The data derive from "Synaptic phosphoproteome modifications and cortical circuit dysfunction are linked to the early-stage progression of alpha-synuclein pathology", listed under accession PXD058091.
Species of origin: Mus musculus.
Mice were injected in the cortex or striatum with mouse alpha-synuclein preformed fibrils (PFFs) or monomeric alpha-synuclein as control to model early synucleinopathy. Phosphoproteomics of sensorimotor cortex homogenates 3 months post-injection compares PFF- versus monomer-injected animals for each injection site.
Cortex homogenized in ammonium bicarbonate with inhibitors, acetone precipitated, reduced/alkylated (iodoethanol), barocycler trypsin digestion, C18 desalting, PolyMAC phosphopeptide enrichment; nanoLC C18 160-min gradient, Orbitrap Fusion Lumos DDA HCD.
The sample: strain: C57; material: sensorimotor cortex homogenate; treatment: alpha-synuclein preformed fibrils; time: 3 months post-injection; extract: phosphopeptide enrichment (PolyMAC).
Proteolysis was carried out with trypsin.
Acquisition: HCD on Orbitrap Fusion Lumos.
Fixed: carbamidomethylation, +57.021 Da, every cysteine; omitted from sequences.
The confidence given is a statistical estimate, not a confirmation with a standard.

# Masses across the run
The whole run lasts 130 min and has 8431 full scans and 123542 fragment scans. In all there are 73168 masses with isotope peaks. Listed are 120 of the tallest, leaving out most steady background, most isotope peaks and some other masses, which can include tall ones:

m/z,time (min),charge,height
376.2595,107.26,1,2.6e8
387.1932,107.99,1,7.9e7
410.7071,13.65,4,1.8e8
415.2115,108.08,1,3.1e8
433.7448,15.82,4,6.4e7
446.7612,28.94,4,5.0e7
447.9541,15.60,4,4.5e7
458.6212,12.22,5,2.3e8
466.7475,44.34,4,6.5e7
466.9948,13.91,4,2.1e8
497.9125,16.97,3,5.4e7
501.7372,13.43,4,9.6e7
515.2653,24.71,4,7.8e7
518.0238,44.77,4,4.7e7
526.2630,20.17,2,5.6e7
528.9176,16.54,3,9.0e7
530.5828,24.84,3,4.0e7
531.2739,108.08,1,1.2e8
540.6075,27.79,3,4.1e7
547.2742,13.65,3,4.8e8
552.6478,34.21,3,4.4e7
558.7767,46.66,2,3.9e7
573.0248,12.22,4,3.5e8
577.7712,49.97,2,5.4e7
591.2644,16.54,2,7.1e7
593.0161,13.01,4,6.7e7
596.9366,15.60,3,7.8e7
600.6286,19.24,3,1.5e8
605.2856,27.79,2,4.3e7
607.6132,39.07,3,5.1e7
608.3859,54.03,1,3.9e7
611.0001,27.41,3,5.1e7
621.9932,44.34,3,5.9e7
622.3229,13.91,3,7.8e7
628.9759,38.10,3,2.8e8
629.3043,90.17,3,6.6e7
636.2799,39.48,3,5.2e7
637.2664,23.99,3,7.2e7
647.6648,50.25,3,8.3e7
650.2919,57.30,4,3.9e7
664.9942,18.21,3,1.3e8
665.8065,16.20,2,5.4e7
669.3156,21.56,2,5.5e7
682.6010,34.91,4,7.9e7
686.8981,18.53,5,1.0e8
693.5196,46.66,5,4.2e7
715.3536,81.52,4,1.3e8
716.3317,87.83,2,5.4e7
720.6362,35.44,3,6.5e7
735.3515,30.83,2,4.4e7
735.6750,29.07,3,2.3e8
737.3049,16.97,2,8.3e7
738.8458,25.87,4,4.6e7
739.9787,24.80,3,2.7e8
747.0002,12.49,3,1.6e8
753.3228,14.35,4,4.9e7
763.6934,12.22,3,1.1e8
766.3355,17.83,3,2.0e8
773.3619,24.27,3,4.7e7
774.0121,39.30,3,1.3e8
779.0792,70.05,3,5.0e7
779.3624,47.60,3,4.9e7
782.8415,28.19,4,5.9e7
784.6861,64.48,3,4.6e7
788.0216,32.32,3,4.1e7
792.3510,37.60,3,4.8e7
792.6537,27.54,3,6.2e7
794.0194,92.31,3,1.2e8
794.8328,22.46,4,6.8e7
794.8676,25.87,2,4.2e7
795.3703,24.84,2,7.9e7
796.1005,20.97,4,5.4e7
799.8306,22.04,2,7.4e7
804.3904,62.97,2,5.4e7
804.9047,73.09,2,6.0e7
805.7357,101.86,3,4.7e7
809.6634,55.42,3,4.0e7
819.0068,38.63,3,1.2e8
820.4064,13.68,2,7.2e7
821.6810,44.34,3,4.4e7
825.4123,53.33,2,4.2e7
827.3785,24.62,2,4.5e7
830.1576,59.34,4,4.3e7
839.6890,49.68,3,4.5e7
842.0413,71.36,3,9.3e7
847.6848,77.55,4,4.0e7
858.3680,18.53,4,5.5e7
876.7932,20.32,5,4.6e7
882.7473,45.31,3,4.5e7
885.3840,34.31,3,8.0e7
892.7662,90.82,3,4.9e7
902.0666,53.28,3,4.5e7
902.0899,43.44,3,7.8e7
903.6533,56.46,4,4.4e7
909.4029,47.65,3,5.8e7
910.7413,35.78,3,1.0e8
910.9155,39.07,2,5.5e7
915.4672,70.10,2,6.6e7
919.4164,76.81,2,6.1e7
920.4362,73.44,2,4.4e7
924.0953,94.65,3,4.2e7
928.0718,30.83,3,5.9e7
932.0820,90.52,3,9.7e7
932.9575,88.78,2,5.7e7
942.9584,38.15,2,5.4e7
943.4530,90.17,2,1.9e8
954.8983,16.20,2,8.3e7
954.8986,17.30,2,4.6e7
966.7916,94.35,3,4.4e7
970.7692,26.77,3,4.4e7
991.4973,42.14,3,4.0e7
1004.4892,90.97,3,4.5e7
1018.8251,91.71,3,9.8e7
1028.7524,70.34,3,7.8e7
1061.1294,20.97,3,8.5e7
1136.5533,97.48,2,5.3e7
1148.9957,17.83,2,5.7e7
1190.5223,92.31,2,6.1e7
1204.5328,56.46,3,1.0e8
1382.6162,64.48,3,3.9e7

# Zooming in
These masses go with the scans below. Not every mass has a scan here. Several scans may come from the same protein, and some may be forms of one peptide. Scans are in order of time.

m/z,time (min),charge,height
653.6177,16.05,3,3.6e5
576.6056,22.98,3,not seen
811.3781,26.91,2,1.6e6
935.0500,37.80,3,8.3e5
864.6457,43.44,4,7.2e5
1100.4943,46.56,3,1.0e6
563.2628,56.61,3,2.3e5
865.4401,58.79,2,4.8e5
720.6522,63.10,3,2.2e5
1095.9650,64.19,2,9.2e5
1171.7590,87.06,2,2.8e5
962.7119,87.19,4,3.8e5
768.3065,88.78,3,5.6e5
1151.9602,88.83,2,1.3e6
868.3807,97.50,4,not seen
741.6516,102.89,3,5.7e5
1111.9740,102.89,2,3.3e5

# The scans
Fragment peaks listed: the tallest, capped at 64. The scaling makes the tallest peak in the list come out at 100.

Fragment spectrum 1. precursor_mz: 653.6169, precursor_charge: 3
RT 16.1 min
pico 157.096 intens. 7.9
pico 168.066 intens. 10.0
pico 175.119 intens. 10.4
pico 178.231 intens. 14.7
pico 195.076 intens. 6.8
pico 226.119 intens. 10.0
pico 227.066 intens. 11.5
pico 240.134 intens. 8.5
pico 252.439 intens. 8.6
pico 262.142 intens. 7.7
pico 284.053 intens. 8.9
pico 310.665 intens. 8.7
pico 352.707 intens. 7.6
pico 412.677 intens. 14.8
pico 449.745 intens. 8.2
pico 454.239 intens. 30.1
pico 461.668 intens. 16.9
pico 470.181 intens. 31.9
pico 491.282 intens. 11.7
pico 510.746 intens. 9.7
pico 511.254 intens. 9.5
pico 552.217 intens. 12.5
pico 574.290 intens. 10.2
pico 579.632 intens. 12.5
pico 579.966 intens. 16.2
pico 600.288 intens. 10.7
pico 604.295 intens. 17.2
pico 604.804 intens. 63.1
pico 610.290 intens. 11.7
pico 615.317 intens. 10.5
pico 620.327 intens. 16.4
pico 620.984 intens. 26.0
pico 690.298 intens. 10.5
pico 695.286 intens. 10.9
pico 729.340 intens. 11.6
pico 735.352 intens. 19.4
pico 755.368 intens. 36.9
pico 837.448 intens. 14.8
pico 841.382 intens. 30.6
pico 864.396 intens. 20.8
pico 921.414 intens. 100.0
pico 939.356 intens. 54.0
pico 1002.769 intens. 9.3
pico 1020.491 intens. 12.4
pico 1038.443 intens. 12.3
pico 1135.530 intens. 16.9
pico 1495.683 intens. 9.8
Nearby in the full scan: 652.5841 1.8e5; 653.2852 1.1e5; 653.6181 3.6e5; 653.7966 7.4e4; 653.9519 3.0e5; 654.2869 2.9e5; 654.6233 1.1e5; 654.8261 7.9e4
Leading candidate: S(ph)GRSLNEDVGEEDSEKK - 60%; alternatively SGRS(ph)LNEDVGEEDSEKK - 30%
Marked peaks (first sequence): 157.096: internal-VG, 461.668: b8-NH3 2+, 470.181: b8 2+, 491.282: y4, 510.746: y9 2+, 695.286: b6, 735.352: y6, 841.382: b8-H3PO4, 864.396: y7, 921.414: y8, 939.356: b8, 1020.491: y9

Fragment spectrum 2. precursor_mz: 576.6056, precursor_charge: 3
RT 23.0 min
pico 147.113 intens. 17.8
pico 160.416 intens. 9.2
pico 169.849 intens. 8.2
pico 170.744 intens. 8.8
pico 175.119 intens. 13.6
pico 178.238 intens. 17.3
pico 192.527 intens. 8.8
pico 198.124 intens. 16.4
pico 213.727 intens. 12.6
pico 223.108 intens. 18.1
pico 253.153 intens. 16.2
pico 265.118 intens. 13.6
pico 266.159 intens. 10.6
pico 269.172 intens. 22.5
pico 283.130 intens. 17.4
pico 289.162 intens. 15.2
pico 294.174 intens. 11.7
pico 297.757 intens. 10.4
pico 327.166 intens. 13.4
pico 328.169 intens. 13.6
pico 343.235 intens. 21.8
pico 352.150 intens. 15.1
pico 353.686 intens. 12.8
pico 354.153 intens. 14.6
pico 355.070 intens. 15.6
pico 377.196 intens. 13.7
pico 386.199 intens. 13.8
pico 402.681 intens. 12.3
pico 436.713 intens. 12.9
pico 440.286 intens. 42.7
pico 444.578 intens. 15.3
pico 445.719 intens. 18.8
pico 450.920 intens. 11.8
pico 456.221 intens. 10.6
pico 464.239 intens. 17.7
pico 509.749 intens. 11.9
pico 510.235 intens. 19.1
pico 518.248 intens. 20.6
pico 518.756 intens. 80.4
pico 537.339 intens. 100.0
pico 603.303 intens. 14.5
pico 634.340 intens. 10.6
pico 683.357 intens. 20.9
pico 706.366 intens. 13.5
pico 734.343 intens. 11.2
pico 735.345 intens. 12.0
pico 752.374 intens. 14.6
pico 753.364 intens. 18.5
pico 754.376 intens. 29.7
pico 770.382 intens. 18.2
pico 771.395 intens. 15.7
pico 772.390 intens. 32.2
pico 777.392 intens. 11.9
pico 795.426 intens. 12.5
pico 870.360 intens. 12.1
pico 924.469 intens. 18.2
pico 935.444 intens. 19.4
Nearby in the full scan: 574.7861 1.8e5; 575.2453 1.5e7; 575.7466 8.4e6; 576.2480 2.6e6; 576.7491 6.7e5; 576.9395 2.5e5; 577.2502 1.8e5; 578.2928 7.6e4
Leading candidate: RHTS(ph)LEEEEPPPVK - 65%; alternatively RHT(ph)SLEEEEPPPVK - 35%
Marked peaks (first sequence): 147.113: y1, 269.172: y5 2+, 289.162: b5-H3PO4 2+, 343.235: y3, 353.686: b6-H3PO4 2+, 440.286: y4, 464.239: b4-H3PO4, 518.248: y9-H2O 2+, 537.339: y5, 706.366: b6-H3PO4, 795.426: y7, 924.469: y8

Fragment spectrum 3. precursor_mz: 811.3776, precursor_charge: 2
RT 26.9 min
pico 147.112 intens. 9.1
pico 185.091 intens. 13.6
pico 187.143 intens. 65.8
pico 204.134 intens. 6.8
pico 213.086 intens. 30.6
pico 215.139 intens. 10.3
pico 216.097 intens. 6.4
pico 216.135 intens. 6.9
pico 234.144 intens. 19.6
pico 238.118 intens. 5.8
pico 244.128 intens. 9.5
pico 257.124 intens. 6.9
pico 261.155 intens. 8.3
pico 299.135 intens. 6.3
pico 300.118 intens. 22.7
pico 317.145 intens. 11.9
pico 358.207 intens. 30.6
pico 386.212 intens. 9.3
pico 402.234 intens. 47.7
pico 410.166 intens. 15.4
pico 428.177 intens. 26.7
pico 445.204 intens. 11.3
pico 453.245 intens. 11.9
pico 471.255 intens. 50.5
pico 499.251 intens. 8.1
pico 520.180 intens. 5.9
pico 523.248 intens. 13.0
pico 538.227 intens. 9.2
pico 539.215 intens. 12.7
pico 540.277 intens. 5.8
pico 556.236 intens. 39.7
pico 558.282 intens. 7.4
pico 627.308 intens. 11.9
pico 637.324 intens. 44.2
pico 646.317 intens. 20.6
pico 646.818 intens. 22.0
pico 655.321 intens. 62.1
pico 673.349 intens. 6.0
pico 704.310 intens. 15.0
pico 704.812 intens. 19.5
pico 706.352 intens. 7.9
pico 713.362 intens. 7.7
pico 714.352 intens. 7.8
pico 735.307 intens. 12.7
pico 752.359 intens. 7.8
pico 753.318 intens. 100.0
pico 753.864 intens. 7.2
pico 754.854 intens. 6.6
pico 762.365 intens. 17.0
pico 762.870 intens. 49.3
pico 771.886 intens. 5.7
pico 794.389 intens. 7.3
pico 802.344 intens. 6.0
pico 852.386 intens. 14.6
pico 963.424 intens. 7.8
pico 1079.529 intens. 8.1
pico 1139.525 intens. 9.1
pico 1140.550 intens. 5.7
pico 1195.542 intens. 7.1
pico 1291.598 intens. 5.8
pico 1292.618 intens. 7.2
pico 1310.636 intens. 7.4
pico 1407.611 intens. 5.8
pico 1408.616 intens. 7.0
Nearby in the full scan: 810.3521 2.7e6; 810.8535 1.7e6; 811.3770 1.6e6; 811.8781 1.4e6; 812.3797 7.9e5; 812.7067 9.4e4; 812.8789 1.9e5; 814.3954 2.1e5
Leading candidate: TLPDSQQVPSS(ph)PASK - 95%
Marked peaks: 147.112: y1, 185.091: internal-PS, 187.143: a2, 213.086: internal-PD, 215.139: b2, 216.097: internal-SQ, 216.135: y2-H2O, 234.144: y2, 257.124: internal-QQ, 300.118: internal-PDS, 402.234: y4, 428.177: internal-PDSQ, 453.245: internal-QQVP, 471.255: y5-H3PO4, 520.180: internal-PSS(ph)PA, 556.236: internal-PDSQQ, 558.282: y6-H3PO4, 655.321: y13-H3PO4 2+, 704.310: y13 2+, 704.812: y13 2+ isotope, 735.307: y7-H2O, 752.359: b7-H2O, 753.318: y7, 852.386: y8, 963.424: y9-NH3, 1195.542: y11, 1407.611: y13, 1408.616: y13 isotope

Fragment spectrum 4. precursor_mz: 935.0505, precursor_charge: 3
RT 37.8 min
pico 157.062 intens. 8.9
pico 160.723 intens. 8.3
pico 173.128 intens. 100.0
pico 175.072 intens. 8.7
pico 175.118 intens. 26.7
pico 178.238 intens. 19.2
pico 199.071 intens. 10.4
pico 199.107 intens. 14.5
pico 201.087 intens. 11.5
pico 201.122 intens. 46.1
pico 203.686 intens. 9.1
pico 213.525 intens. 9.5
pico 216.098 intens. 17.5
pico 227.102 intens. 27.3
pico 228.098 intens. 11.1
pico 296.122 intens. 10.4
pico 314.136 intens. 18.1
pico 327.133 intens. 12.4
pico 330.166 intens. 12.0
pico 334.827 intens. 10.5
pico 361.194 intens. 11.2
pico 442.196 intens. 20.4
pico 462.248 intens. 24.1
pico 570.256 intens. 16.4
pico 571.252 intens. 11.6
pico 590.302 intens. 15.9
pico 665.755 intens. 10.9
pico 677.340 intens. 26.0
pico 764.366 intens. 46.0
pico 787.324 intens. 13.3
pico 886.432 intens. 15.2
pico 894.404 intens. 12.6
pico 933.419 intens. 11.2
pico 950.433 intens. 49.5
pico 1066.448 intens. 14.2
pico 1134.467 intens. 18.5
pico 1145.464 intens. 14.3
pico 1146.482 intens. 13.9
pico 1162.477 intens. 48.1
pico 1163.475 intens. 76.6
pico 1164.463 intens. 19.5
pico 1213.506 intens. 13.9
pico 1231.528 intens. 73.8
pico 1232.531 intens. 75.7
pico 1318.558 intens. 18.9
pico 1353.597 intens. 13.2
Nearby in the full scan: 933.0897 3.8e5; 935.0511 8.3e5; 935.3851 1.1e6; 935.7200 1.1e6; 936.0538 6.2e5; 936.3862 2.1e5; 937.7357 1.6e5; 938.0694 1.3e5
Leading candidate: SLEPESQQSSAENSPS(ph)DGESSQTWR - 98%
Marked peaks: 157.062: internal-SS-H2O, 173.128: a2, 175.072: internal-SS, 175.118: y1, 199.107: internal-EP-CO, 201.087: internal-AE, 201.122: b2, 216.098: internal-SQ, 227.102: internal-EP, 296.122: internal-PES-H2O, 314.136: internal-PES, 330.166: b3, 361.194: y2, 462.248: y3, 590.302: y4, 677.340: y5, 764.366: y6, 933.419: y8-NH3, 950.433: y8, 1134.467: y10-H3PO4, 1231.528: y11-H3PO4, 1232.531: y11-H3PO4 isotope, 1318.558: y12-H3PO4

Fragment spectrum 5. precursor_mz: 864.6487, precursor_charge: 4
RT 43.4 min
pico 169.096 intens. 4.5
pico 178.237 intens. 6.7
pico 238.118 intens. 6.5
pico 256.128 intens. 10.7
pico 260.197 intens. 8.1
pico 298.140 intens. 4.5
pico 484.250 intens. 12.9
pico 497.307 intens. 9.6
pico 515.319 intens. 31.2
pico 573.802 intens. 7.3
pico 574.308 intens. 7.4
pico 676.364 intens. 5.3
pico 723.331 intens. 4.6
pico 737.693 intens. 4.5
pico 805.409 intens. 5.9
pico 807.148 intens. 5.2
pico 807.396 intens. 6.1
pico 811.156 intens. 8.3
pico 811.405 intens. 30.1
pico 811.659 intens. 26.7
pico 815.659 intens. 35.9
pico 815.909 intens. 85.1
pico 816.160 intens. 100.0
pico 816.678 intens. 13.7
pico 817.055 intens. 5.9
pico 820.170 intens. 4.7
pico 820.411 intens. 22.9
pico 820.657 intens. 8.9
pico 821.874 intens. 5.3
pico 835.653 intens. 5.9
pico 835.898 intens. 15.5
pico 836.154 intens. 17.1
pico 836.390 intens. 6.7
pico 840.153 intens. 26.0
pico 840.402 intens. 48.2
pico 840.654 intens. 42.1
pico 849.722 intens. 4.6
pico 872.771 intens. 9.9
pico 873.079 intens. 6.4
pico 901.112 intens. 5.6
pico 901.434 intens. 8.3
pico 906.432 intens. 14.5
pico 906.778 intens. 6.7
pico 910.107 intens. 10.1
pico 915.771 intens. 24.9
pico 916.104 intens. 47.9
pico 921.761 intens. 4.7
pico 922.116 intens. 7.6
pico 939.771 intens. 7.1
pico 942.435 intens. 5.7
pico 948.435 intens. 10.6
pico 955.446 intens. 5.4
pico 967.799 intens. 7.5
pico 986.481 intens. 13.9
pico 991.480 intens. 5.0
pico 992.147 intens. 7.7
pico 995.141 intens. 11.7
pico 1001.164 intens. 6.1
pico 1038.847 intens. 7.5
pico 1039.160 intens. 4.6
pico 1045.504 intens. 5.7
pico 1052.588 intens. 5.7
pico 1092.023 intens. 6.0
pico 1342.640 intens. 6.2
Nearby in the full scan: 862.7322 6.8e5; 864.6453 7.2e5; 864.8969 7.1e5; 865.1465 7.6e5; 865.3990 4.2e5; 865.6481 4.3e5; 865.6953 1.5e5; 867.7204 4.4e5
Leading candidate: RTPEPLS(ph)RTGS(ph)QEGTSMEGSRPAAPAEPGTLK - 10%; alternatively RTPEPLS(ph)RTGSQEGTS(ph)MEGSRPAAPAEPGTLK - 10%; alternatively RTPEPLS(ph)RTGSQEGT(ph)SMEGSRPAAPAEPGTLK - 5%; alternatively RTPEPLSRT(ph)GS(ph)QEGTSMEGSRPAAPAEPGTLK - 5%
Marked peaks (first sequence): 260.197: y2, 484.250: b4, 497.307: y5-H2O, 515.319: y5, 676.364: y14 2+, 840.153: precursor-H3PO4 4+, 840.402: precursor-H3PO4 4+ isotope, 840.654: precursor-H3PO4 4+ 2nd isotope, 1092.023: y22-H3PO4 2+

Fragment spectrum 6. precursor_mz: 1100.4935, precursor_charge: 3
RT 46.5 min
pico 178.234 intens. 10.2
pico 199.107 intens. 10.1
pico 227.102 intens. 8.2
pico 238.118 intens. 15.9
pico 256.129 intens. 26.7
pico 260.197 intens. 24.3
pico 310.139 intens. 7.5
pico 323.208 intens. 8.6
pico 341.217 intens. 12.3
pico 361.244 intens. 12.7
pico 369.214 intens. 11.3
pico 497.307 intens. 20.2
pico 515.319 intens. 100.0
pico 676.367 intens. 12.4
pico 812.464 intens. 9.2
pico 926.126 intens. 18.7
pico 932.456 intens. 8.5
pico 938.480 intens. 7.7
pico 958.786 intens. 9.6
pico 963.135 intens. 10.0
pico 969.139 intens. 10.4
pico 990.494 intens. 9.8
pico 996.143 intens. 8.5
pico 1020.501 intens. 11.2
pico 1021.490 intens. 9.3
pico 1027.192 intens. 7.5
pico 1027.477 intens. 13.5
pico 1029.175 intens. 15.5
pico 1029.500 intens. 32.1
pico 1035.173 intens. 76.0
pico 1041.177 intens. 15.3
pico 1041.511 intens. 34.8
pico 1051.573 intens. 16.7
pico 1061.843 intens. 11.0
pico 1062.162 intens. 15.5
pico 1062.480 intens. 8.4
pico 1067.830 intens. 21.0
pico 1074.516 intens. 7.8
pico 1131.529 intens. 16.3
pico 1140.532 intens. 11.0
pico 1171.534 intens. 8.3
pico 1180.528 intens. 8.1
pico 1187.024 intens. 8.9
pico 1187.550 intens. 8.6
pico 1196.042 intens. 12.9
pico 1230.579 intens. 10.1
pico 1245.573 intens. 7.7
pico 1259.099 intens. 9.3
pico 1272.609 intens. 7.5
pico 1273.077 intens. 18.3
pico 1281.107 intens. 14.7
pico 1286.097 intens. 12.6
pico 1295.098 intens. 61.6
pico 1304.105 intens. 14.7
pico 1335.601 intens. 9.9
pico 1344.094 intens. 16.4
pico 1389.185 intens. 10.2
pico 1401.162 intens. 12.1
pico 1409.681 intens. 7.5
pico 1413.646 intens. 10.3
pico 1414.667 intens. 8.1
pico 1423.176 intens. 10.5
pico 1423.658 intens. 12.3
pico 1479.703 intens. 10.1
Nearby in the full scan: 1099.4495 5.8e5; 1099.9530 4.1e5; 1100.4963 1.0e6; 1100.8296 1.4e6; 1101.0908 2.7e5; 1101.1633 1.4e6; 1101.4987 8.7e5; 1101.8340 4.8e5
Leading candidate: unassigned

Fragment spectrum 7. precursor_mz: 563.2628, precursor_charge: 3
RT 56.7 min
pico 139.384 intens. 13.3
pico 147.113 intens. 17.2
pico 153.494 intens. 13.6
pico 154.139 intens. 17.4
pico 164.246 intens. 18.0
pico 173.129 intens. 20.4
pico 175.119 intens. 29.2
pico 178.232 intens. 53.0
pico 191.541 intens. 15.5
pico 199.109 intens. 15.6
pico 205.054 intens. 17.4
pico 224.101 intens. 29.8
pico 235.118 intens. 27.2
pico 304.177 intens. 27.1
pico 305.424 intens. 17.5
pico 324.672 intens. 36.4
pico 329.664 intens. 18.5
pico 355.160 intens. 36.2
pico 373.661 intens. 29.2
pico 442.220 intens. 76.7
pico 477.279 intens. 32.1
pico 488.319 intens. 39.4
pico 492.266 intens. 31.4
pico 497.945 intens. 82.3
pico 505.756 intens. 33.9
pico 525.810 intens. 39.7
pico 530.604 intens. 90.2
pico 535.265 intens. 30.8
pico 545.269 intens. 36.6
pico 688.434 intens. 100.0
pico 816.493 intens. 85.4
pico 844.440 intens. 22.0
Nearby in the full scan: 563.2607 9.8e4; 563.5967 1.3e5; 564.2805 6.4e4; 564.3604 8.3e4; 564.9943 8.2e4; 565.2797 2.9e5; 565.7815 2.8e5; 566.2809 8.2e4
Leading candidate: RFS(ph)S(ph)PHQSLLSIR - 99%
Marked peaks: 175.119: y1, 304.177: b2, 477.279: y8 2+, 488.319: y4, 525.810: y9 2+, 530.604: precursor-H3PO4 3+, 688.434: y6, 816.493: y7

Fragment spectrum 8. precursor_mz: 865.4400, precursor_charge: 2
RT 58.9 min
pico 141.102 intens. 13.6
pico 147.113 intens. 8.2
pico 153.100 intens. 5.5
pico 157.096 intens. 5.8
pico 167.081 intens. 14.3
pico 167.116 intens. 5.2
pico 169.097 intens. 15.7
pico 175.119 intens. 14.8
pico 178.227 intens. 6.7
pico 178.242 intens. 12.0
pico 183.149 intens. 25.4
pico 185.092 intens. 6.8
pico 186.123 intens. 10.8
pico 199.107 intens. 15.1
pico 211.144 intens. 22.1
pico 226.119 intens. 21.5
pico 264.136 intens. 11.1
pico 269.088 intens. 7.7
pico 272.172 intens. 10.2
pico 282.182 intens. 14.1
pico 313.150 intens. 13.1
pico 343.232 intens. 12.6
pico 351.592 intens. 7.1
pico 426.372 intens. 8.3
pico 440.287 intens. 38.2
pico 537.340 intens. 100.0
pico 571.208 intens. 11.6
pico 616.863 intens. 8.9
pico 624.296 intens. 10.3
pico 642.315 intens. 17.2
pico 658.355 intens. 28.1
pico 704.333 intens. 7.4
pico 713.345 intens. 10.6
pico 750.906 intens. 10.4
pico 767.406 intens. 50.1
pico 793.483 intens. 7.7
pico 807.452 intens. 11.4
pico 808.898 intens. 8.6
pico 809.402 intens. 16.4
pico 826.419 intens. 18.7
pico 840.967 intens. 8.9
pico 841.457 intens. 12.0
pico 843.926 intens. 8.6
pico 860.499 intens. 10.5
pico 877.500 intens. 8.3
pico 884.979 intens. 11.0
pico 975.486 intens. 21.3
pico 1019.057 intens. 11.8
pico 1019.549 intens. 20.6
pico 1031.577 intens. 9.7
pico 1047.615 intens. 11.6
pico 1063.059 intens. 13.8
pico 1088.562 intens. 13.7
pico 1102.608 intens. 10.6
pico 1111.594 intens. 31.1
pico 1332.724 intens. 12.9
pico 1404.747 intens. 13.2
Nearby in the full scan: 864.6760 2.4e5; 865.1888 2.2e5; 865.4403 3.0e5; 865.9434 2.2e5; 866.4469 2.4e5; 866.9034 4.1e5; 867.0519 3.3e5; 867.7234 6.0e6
Leading candidate: LPAGSSELALSS(ph)PPPVK - 95%; alternatively LPAGSSELALS(ph)SPPPVK - 5%
Marked peaks (first sequence): 147.113: y1, 183.149: a2, 211.144: b2, 226.119: internal-PAG, 282.182: b3, 313.150: internal-PAGS, 343.232: y3, 440.287: y4, 537.340: y5, 624.296: b7-H2O, 642.315: b7, 704.333: y6, 808.898: y16 2+, 809.402: y16 2+ isotope, 826.419: b9, 877.500: y9-H3PO4, 975.486: y9, 1088.562: y10

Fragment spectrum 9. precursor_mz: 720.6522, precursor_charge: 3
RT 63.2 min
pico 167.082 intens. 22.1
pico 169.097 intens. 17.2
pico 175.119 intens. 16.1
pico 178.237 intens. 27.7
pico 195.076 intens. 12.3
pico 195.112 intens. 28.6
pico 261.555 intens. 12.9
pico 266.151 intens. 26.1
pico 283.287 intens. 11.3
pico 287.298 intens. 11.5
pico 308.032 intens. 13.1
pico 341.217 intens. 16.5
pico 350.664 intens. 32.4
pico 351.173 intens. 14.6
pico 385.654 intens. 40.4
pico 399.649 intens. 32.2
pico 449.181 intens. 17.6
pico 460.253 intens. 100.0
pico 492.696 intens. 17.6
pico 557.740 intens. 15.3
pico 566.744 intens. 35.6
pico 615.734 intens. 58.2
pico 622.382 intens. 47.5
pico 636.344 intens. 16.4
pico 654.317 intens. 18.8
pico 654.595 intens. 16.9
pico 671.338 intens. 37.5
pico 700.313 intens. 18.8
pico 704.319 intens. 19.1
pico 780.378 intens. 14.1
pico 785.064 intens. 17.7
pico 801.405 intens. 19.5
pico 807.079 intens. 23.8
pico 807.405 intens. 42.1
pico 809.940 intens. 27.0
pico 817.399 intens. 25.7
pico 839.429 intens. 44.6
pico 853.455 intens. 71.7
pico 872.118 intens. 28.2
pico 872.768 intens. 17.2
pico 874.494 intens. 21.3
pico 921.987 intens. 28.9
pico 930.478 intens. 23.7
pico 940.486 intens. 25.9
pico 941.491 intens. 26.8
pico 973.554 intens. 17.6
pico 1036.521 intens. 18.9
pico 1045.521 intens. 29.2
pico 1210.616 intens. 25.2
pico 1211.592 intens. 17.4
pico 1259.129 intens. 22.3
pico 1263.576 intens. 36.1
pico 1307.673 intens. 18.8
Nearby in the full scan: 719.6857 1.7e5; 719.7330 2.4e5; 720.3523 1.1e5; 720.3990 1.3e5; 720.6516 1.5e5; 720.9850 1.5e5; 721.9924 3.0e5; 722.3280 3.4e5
Leading candidate: RSSS(ph)YHVSMDLLEDPTSR - 40%; alternatively RS(ph)SSYHVSMDLLEDPTSR - 30%; alternatively RSS(ph)SYHVSMDLLEDPTSR - 30%
Marked peaks (first sequence): 175.119: y1, 350.664: b6-H3PO4 2+, 399.649: b6 2+, 449.181: b7 2+, 460.253: y4, 492.696: b8 2+, 566.744: b10-H3PO4 2+, 615.734: b10 2+, 700.313: b6-H3PO4, 704.319: y6, 817.399: y7, 930.478: y8, 1045.521: y9, 1263.576: y11

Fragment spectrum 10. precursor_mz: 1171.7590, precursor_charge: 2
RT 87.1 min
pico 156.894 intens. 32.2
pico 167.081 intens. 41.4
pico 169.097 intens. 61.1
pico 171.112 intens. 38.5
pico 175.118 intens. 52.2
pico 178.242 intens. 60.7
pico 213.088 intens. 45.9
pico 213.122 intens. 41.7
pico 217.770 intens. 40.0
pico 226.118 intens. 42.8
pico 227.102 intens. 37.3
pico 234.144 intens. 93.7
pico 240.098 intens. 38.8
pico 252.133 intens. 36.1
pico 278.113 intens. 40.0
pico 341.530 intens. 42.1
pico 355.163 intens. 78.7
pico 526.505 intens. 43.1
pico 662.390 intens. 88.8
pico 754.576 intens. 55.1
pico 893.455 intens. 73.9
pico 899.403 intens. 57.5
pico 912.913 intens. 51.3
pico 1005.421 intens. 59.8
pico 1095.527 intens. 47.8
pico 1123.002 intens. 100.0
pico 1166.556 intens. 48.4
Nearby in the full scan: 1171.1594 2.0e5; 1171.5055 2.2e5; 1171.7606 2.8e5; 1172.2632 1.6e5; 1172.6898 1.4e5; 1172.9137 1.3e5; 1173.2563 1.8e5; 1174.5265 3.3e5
Leading candidate: no confident match

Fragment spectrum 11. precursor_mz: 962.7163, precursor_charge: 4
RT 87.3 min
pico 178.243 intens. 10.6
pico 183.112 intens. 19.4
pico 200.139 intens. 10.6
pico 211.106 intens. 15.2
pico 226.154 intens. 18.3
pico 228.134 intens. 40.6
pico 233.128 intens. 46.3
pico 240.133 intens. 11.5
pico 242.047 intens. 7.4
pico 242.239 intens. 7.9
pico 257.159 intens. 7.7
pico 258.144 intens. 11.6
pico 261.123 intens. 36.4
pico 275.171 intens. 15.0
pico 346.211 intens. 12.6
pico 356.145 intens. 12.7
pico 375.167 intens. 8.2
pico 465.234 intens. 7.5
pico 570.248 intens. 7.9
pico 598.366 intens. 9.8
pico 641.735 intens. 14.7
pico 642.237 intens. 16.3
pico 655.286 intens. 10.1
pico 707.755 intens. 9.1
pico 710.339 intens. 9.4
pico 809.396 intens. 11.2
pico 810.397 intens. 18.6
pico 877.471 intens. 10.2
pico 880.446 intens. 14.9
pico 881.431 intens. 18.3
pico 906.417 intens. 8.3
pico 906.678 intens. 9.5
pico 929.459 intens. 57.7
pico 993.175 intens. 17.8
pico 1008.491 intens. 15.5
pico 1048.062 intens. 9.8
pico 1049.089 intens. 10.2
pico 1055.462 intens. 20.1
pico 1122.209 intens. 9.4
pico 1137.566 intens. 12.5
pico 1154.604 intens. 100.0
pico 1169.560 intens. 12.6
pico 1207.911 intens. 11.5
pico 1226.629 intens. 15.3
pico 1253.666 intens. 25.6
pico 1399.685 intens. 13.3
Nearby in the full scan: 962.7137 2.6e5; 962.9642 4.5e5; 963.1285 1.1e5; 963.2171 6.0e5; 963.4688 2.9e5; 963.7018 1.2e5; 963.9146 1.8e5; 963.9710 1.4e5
Leading candidate: INPYMSS(ph)PCHIEMILTEKEQIVPKPEEEVAQK - 45%; alternatively INPYMS(ph)SPCHIEMILTEKEQIVPKPEEEVAQK - 10%
Marked peaks (first sequence): 200.139: a2, 211.106: b2-NH3, 228.134: b2, 257.159: y2-H2O, 258.144: y2-NH3, 275.171: y2, 346.211: y3, 356.145: internal-PEE, 375.167: internal-NPY, 465.234: y8 2+, 710.339: internal-PKPEEE, 929.459: y8, 1048.062: y18 2+, 1137.566: y10-NH3, 1154.604: y10, 1253.666: y11

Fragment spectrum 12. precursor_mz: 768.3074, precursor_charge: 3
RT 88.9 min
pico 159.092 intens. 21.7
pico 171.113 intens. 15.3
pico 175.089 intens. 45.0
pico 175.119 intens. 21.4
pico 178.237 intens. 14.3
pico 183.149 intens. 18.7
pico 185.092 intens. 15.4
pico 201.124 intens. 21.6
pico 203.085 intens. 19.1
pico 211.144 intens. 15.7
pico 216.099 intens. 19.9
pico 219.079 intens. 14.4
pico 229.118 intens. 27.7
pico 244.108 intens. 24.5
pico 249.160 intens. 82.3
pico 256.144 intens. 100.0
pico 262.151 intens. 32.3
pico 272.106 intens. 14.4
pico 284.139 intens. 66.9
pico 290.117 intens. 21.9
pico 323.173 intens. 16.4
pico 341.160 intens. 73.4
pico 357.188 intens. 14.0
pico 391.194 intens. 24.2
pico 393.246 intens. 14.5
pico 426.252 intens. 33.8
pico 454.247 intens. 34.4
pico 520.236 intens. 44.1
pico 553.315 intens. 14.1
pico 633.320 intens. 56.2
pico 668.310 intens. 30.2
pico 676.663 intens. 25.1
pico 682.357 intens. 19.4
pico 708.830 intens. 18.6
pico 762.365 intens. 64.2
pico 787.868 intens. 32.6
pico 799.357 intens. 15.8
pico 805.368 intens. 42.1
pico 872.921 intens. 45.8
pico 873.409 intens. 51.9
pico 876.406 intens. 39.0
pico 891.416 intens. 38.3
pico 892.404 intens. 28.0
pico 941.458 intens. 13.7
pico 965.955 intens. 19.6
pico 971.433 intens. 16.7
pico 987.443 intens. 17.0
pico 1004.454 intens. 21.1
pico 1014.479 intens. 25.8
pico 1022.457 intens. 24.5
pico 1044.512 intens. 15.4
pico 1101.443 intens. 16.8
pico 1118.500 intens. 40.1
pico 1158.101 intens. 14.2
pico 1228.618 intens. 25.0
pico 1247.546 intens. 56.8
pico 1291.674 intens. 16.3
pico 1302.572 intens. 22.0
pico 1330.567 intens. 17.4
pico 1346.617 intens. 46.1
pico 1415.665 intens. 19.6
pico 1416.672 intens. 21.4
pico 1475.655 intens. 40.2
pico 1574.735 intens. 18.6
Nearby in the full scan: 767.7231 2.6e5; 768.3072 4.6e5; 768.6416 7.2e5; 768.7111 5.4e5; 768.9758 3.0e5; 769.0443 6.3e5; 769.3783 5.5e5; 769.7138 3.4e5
Leading candidate: AMSMAS(ph)ILT(ph)NTMEELEESR - 55%; alternatively AMSMAS(ph)ILTNT(ph)MEELEESR - 20%; alternatively AMSMASILT(ph)NT(ph)MEELEESR - 10%
Marked peaks (first sequence): 175.089: a2, 175.119: y1, 203.085: b2, 262.151: y2, 272.106: b3-H2O, 290.117: b3, 391.194: y3, 520.236: y4, 633.320: y5, 762.365: y6
Apparently also in the isolation window: LYPWGIVEVENQAHCDFVK (3+, m/z 768.71): 668.310: y5, 805.368: y6, 876.406: y7, 1118.500: y9, 1247.546: y10, 1346.617: y11, 1475.655: y12, 1574.735: y13

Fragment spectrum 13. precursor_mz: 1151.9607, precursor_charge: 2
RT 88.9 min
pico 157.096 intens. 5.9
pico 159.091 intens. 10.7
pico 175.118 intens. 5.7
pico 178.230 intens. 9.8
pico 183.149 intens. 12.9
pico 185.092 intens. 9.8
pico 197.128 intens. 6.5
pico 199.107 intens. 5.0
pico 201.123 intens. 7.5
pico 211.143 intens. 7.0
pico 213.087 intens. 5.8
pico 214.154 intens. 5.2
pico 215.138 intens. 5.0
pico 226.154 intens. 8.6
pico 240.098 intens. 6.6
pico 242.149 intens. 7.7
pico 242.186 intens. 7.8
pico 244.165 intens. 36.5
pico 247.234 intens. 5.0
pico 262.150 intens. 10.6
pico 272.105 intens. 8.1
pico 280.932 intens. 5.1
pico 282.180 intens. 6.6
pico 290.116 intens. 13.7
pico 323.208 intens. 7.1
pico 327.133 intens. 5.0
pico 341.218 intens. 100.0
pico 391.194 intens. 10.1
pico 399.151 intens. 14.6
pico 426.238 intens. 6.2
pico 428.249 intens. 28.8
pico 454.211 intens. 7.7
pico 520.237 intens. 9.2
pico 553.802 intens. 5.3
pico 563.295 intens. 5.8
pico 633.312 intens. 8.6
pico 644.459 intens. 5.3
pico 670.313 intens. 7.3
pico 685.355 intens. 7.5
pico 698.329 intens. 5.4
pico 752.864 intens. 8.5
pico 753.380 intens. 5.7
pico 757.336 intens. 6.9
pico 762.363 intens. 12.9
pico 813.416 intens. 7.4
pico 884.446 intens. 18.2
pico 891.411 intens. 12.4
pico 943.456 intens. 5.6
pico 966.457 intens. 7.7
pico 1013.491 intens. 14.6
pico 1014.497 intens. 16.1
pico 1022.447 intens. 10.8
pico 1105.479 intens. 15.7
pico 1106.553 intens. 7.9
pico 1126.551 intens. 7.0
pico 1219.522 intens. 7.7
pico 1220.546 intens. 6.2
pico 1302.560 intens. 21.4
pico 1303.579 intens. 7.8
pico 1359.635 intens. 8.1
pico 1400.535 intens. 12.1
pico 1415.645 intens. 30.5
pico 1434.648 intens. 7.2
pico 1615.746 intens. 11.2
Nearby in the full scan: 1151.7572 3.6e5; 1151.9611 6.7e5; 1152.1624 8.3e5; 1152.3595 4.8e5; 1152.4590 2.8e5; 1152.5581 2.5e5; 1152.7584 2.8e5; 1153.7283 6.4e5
Leading candidate: AMSMASILT(ph)NT(ph)MEELEESR - 85%; alternatively AMSMAS(ph)ILTNT(ph)MEELEESR - 10%
Marked peaks (first sequence): 175.118: y1, 262.150: y2, 272.105: b3-H2O, 290.116: b3, 391.194: y3, 520.237: y4, 633.312: y5, 762.363: y6, 891.411: y7, 1022.447: y8, 1105.479: y9-H3PO4, 1219.522: y10-H3PO4, 1400.535: y11-H3PO4

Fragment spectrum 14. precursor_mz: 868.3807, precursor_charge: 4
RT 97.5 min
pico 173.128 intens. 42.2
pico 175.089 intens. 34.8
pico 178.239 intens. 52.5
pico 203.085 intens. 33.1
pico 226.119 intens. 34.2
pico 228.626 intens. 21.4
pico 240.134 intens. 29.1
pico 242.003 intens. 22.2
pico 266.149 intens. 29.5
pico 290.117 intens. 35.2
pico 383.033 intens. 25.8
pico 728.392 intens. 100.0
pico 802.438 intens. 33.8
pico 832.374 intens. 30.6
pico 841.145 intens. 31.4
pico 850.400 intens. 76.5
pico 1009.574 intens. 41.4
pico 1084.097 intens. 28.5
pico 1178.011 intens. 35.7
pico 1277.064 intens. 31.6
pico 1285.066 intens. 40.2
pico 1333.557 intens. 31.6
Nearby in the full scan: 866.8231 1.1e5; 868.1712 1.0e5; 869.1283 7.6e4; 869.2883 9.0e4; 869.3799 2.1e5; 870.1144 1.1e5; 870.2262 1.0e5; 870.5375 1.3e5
Leading candidate: AMSMASILTNTMEELEES(ph)RQKCPPCWYK - 25%; alternatively AMSMASILTNT(ph)MEELEESRQKCPPCWYK - 15%; alternatively AMSMASILT(ph)NTMEELEESRQKCPPCWYK - 10%; alternatively AMSMAS(ph)ILTNTMEELEESRQKCPPCWYK - 5%
Marked peaks (first sequence): 175.089: a2, 203.085: b2, 290.117: b3, 850.400: y6, 1333.557: y20 2+

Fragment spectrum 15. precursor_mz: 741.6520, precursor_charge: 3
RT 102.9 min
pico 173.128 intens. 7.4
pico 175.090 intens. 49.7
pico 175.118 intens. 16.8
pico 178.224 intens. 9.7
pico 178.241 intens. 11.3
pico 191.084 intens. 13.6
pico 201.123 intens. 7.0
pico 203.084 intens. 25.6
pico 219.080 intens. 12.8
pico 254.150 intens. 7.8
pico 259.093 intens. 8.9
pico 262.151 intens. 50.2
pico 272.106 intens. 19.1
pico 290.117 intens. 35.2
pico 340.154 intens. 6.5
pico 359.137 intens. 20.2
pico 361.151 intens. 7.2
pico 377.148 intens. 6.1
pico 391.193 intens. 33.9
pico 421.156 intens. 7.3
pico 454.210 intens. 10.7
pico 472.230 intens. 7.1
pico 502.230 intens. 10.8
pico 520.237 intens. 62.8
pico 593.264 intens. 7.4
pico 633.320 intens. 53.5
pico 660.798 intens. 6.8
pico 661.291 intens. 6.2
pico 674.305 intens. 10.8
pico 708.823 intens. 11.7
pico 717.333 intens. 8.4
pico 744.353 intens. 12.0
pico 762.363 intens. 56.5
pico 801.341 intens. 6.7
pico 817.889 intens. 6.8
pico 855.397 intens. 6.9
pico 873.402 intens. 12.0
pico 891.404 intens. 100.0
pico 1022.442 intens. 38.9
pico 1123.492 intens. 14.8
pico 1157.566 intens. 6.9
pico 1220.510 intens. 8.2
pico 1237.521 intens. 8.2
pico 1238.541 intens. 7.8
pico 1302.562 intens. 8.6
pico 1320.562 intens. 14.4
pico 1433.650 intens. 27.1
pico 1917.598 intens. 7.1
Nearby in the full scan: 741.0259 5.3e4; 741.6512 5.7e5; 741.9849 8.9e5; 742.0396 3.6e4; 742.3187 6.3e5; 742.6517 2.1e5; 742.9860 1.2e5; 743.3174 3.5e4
Relative to scan 13, this peptide measures about 79.97 Da lighter. Recurring here: that scan's y1, y2, y3, y4, y5, y6, y7 and y8.
Leading candidate: AMSMASILT(ph)NTMEELEESR - 90%; alternatively AMSMAS(ph)ILTNTMEELEESR - 10%
Marked peaks (first sequence): 173.128: internal-SI-CO, 175.090: a2, 175.118: y1, 191.084: internal-MS-CO, 201.123: internal-SI, 203.084: b2, 219.080: internal-MS, 259.093: internal-EE, 262.151: y2, 272.106: b3-H2O, 290.117: b3, 377.148: internal-SMAS, 391.193: y3, 421.156: b4, 502.230: y4-H2O, 520.237: y4, 633.320: y5, 674.305: b7-H2O, 717.333: y12-H3PO4 2+, 744.353: y6-H2O, 762.363: y6, 873.402: y7-H2O, 891.404: y7, 1022.442: y8, 1123.492: y9, 1220.510: y10-NH3, 1237.521: y10, 1320.562: y11-H3PO4, 1433.650: y12-H3PO4

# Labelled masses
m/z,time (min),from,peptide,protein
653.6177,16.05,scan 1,S(ph)GRSLNEDVGEEDSEKK (site uncertain),Rgs12
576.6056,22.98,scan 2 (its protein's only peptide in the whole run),RHTS(ph)LEEEEPPPVK (site uncertain),Nsd3 (rests on one peptide)
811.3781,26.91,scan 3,TLPDSQQVPSS(ph)PASK,Rgs12
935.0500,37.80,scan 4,SLEPESQQSSAENSPS(ph)DGESSQTWR,Hid1
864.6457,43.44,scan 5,RTPEPLS(ph)RTGS(ph)QEGTSMEGSRPAAPAEPGTLK (only a guess),"Hid1, if the peptide is right"
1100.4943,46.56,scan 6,unknown,-
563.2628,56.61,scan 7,RFS(ph)S(ph)PHQSLLSIR,Scn2a
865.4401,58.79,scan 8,LPAGSSELALSS(ph)PPPVK (site uncertain),Rgs12
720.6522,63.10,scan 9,RSSS(ph)YHVSMDLLEDPTSR (site uncertain),Scn2a
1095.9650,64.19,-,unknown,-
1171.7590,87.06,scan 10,unknown,-
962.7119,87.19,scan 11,INPYMSS(ph)PCHIEMILTEKEQIVPKPEEEVAQK (only a guess),"Rpl17, if the peptide is right"
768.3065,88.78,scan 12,AMSMAS(ph)ILT(ph)NTMEELEESR (site uncertain),Scn2a
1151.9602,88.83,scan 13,AMSMASILT(ph)NT(ph)MEELEESR (site uncertain),Scn2a
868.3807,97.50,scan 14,AMSMASILTNTMEELEES(ph)RQKCPPCWYK (only a guess),"Scn2a, if the peptide is right"
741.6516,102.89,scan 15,AMSMASILT(ph)NTMEELEESR (site uncertain),Scn2a
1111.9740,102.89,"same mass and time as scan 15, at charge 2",AMSMASILT(ph)NTMEELEESR (site uncertain),Scn2a

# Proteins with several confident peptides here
- Scans 1, 3 and 8: 3 peptides of Regulator of G-protein signaling 12 (Rgs12, Q8CGE9). These scans cover residues 840-854, 876-892 and 1222-1238 of its 1381 residues.
- Scans 7, 9, 12, 13 and 15: 3 peptides of Sodium channel protein type 2 subunit alpha (Scn2a, B1AWN6). These scans cover residues 551-563, 685-702 and 705-723 of its 2006 residues. Scan 14 may belong here too.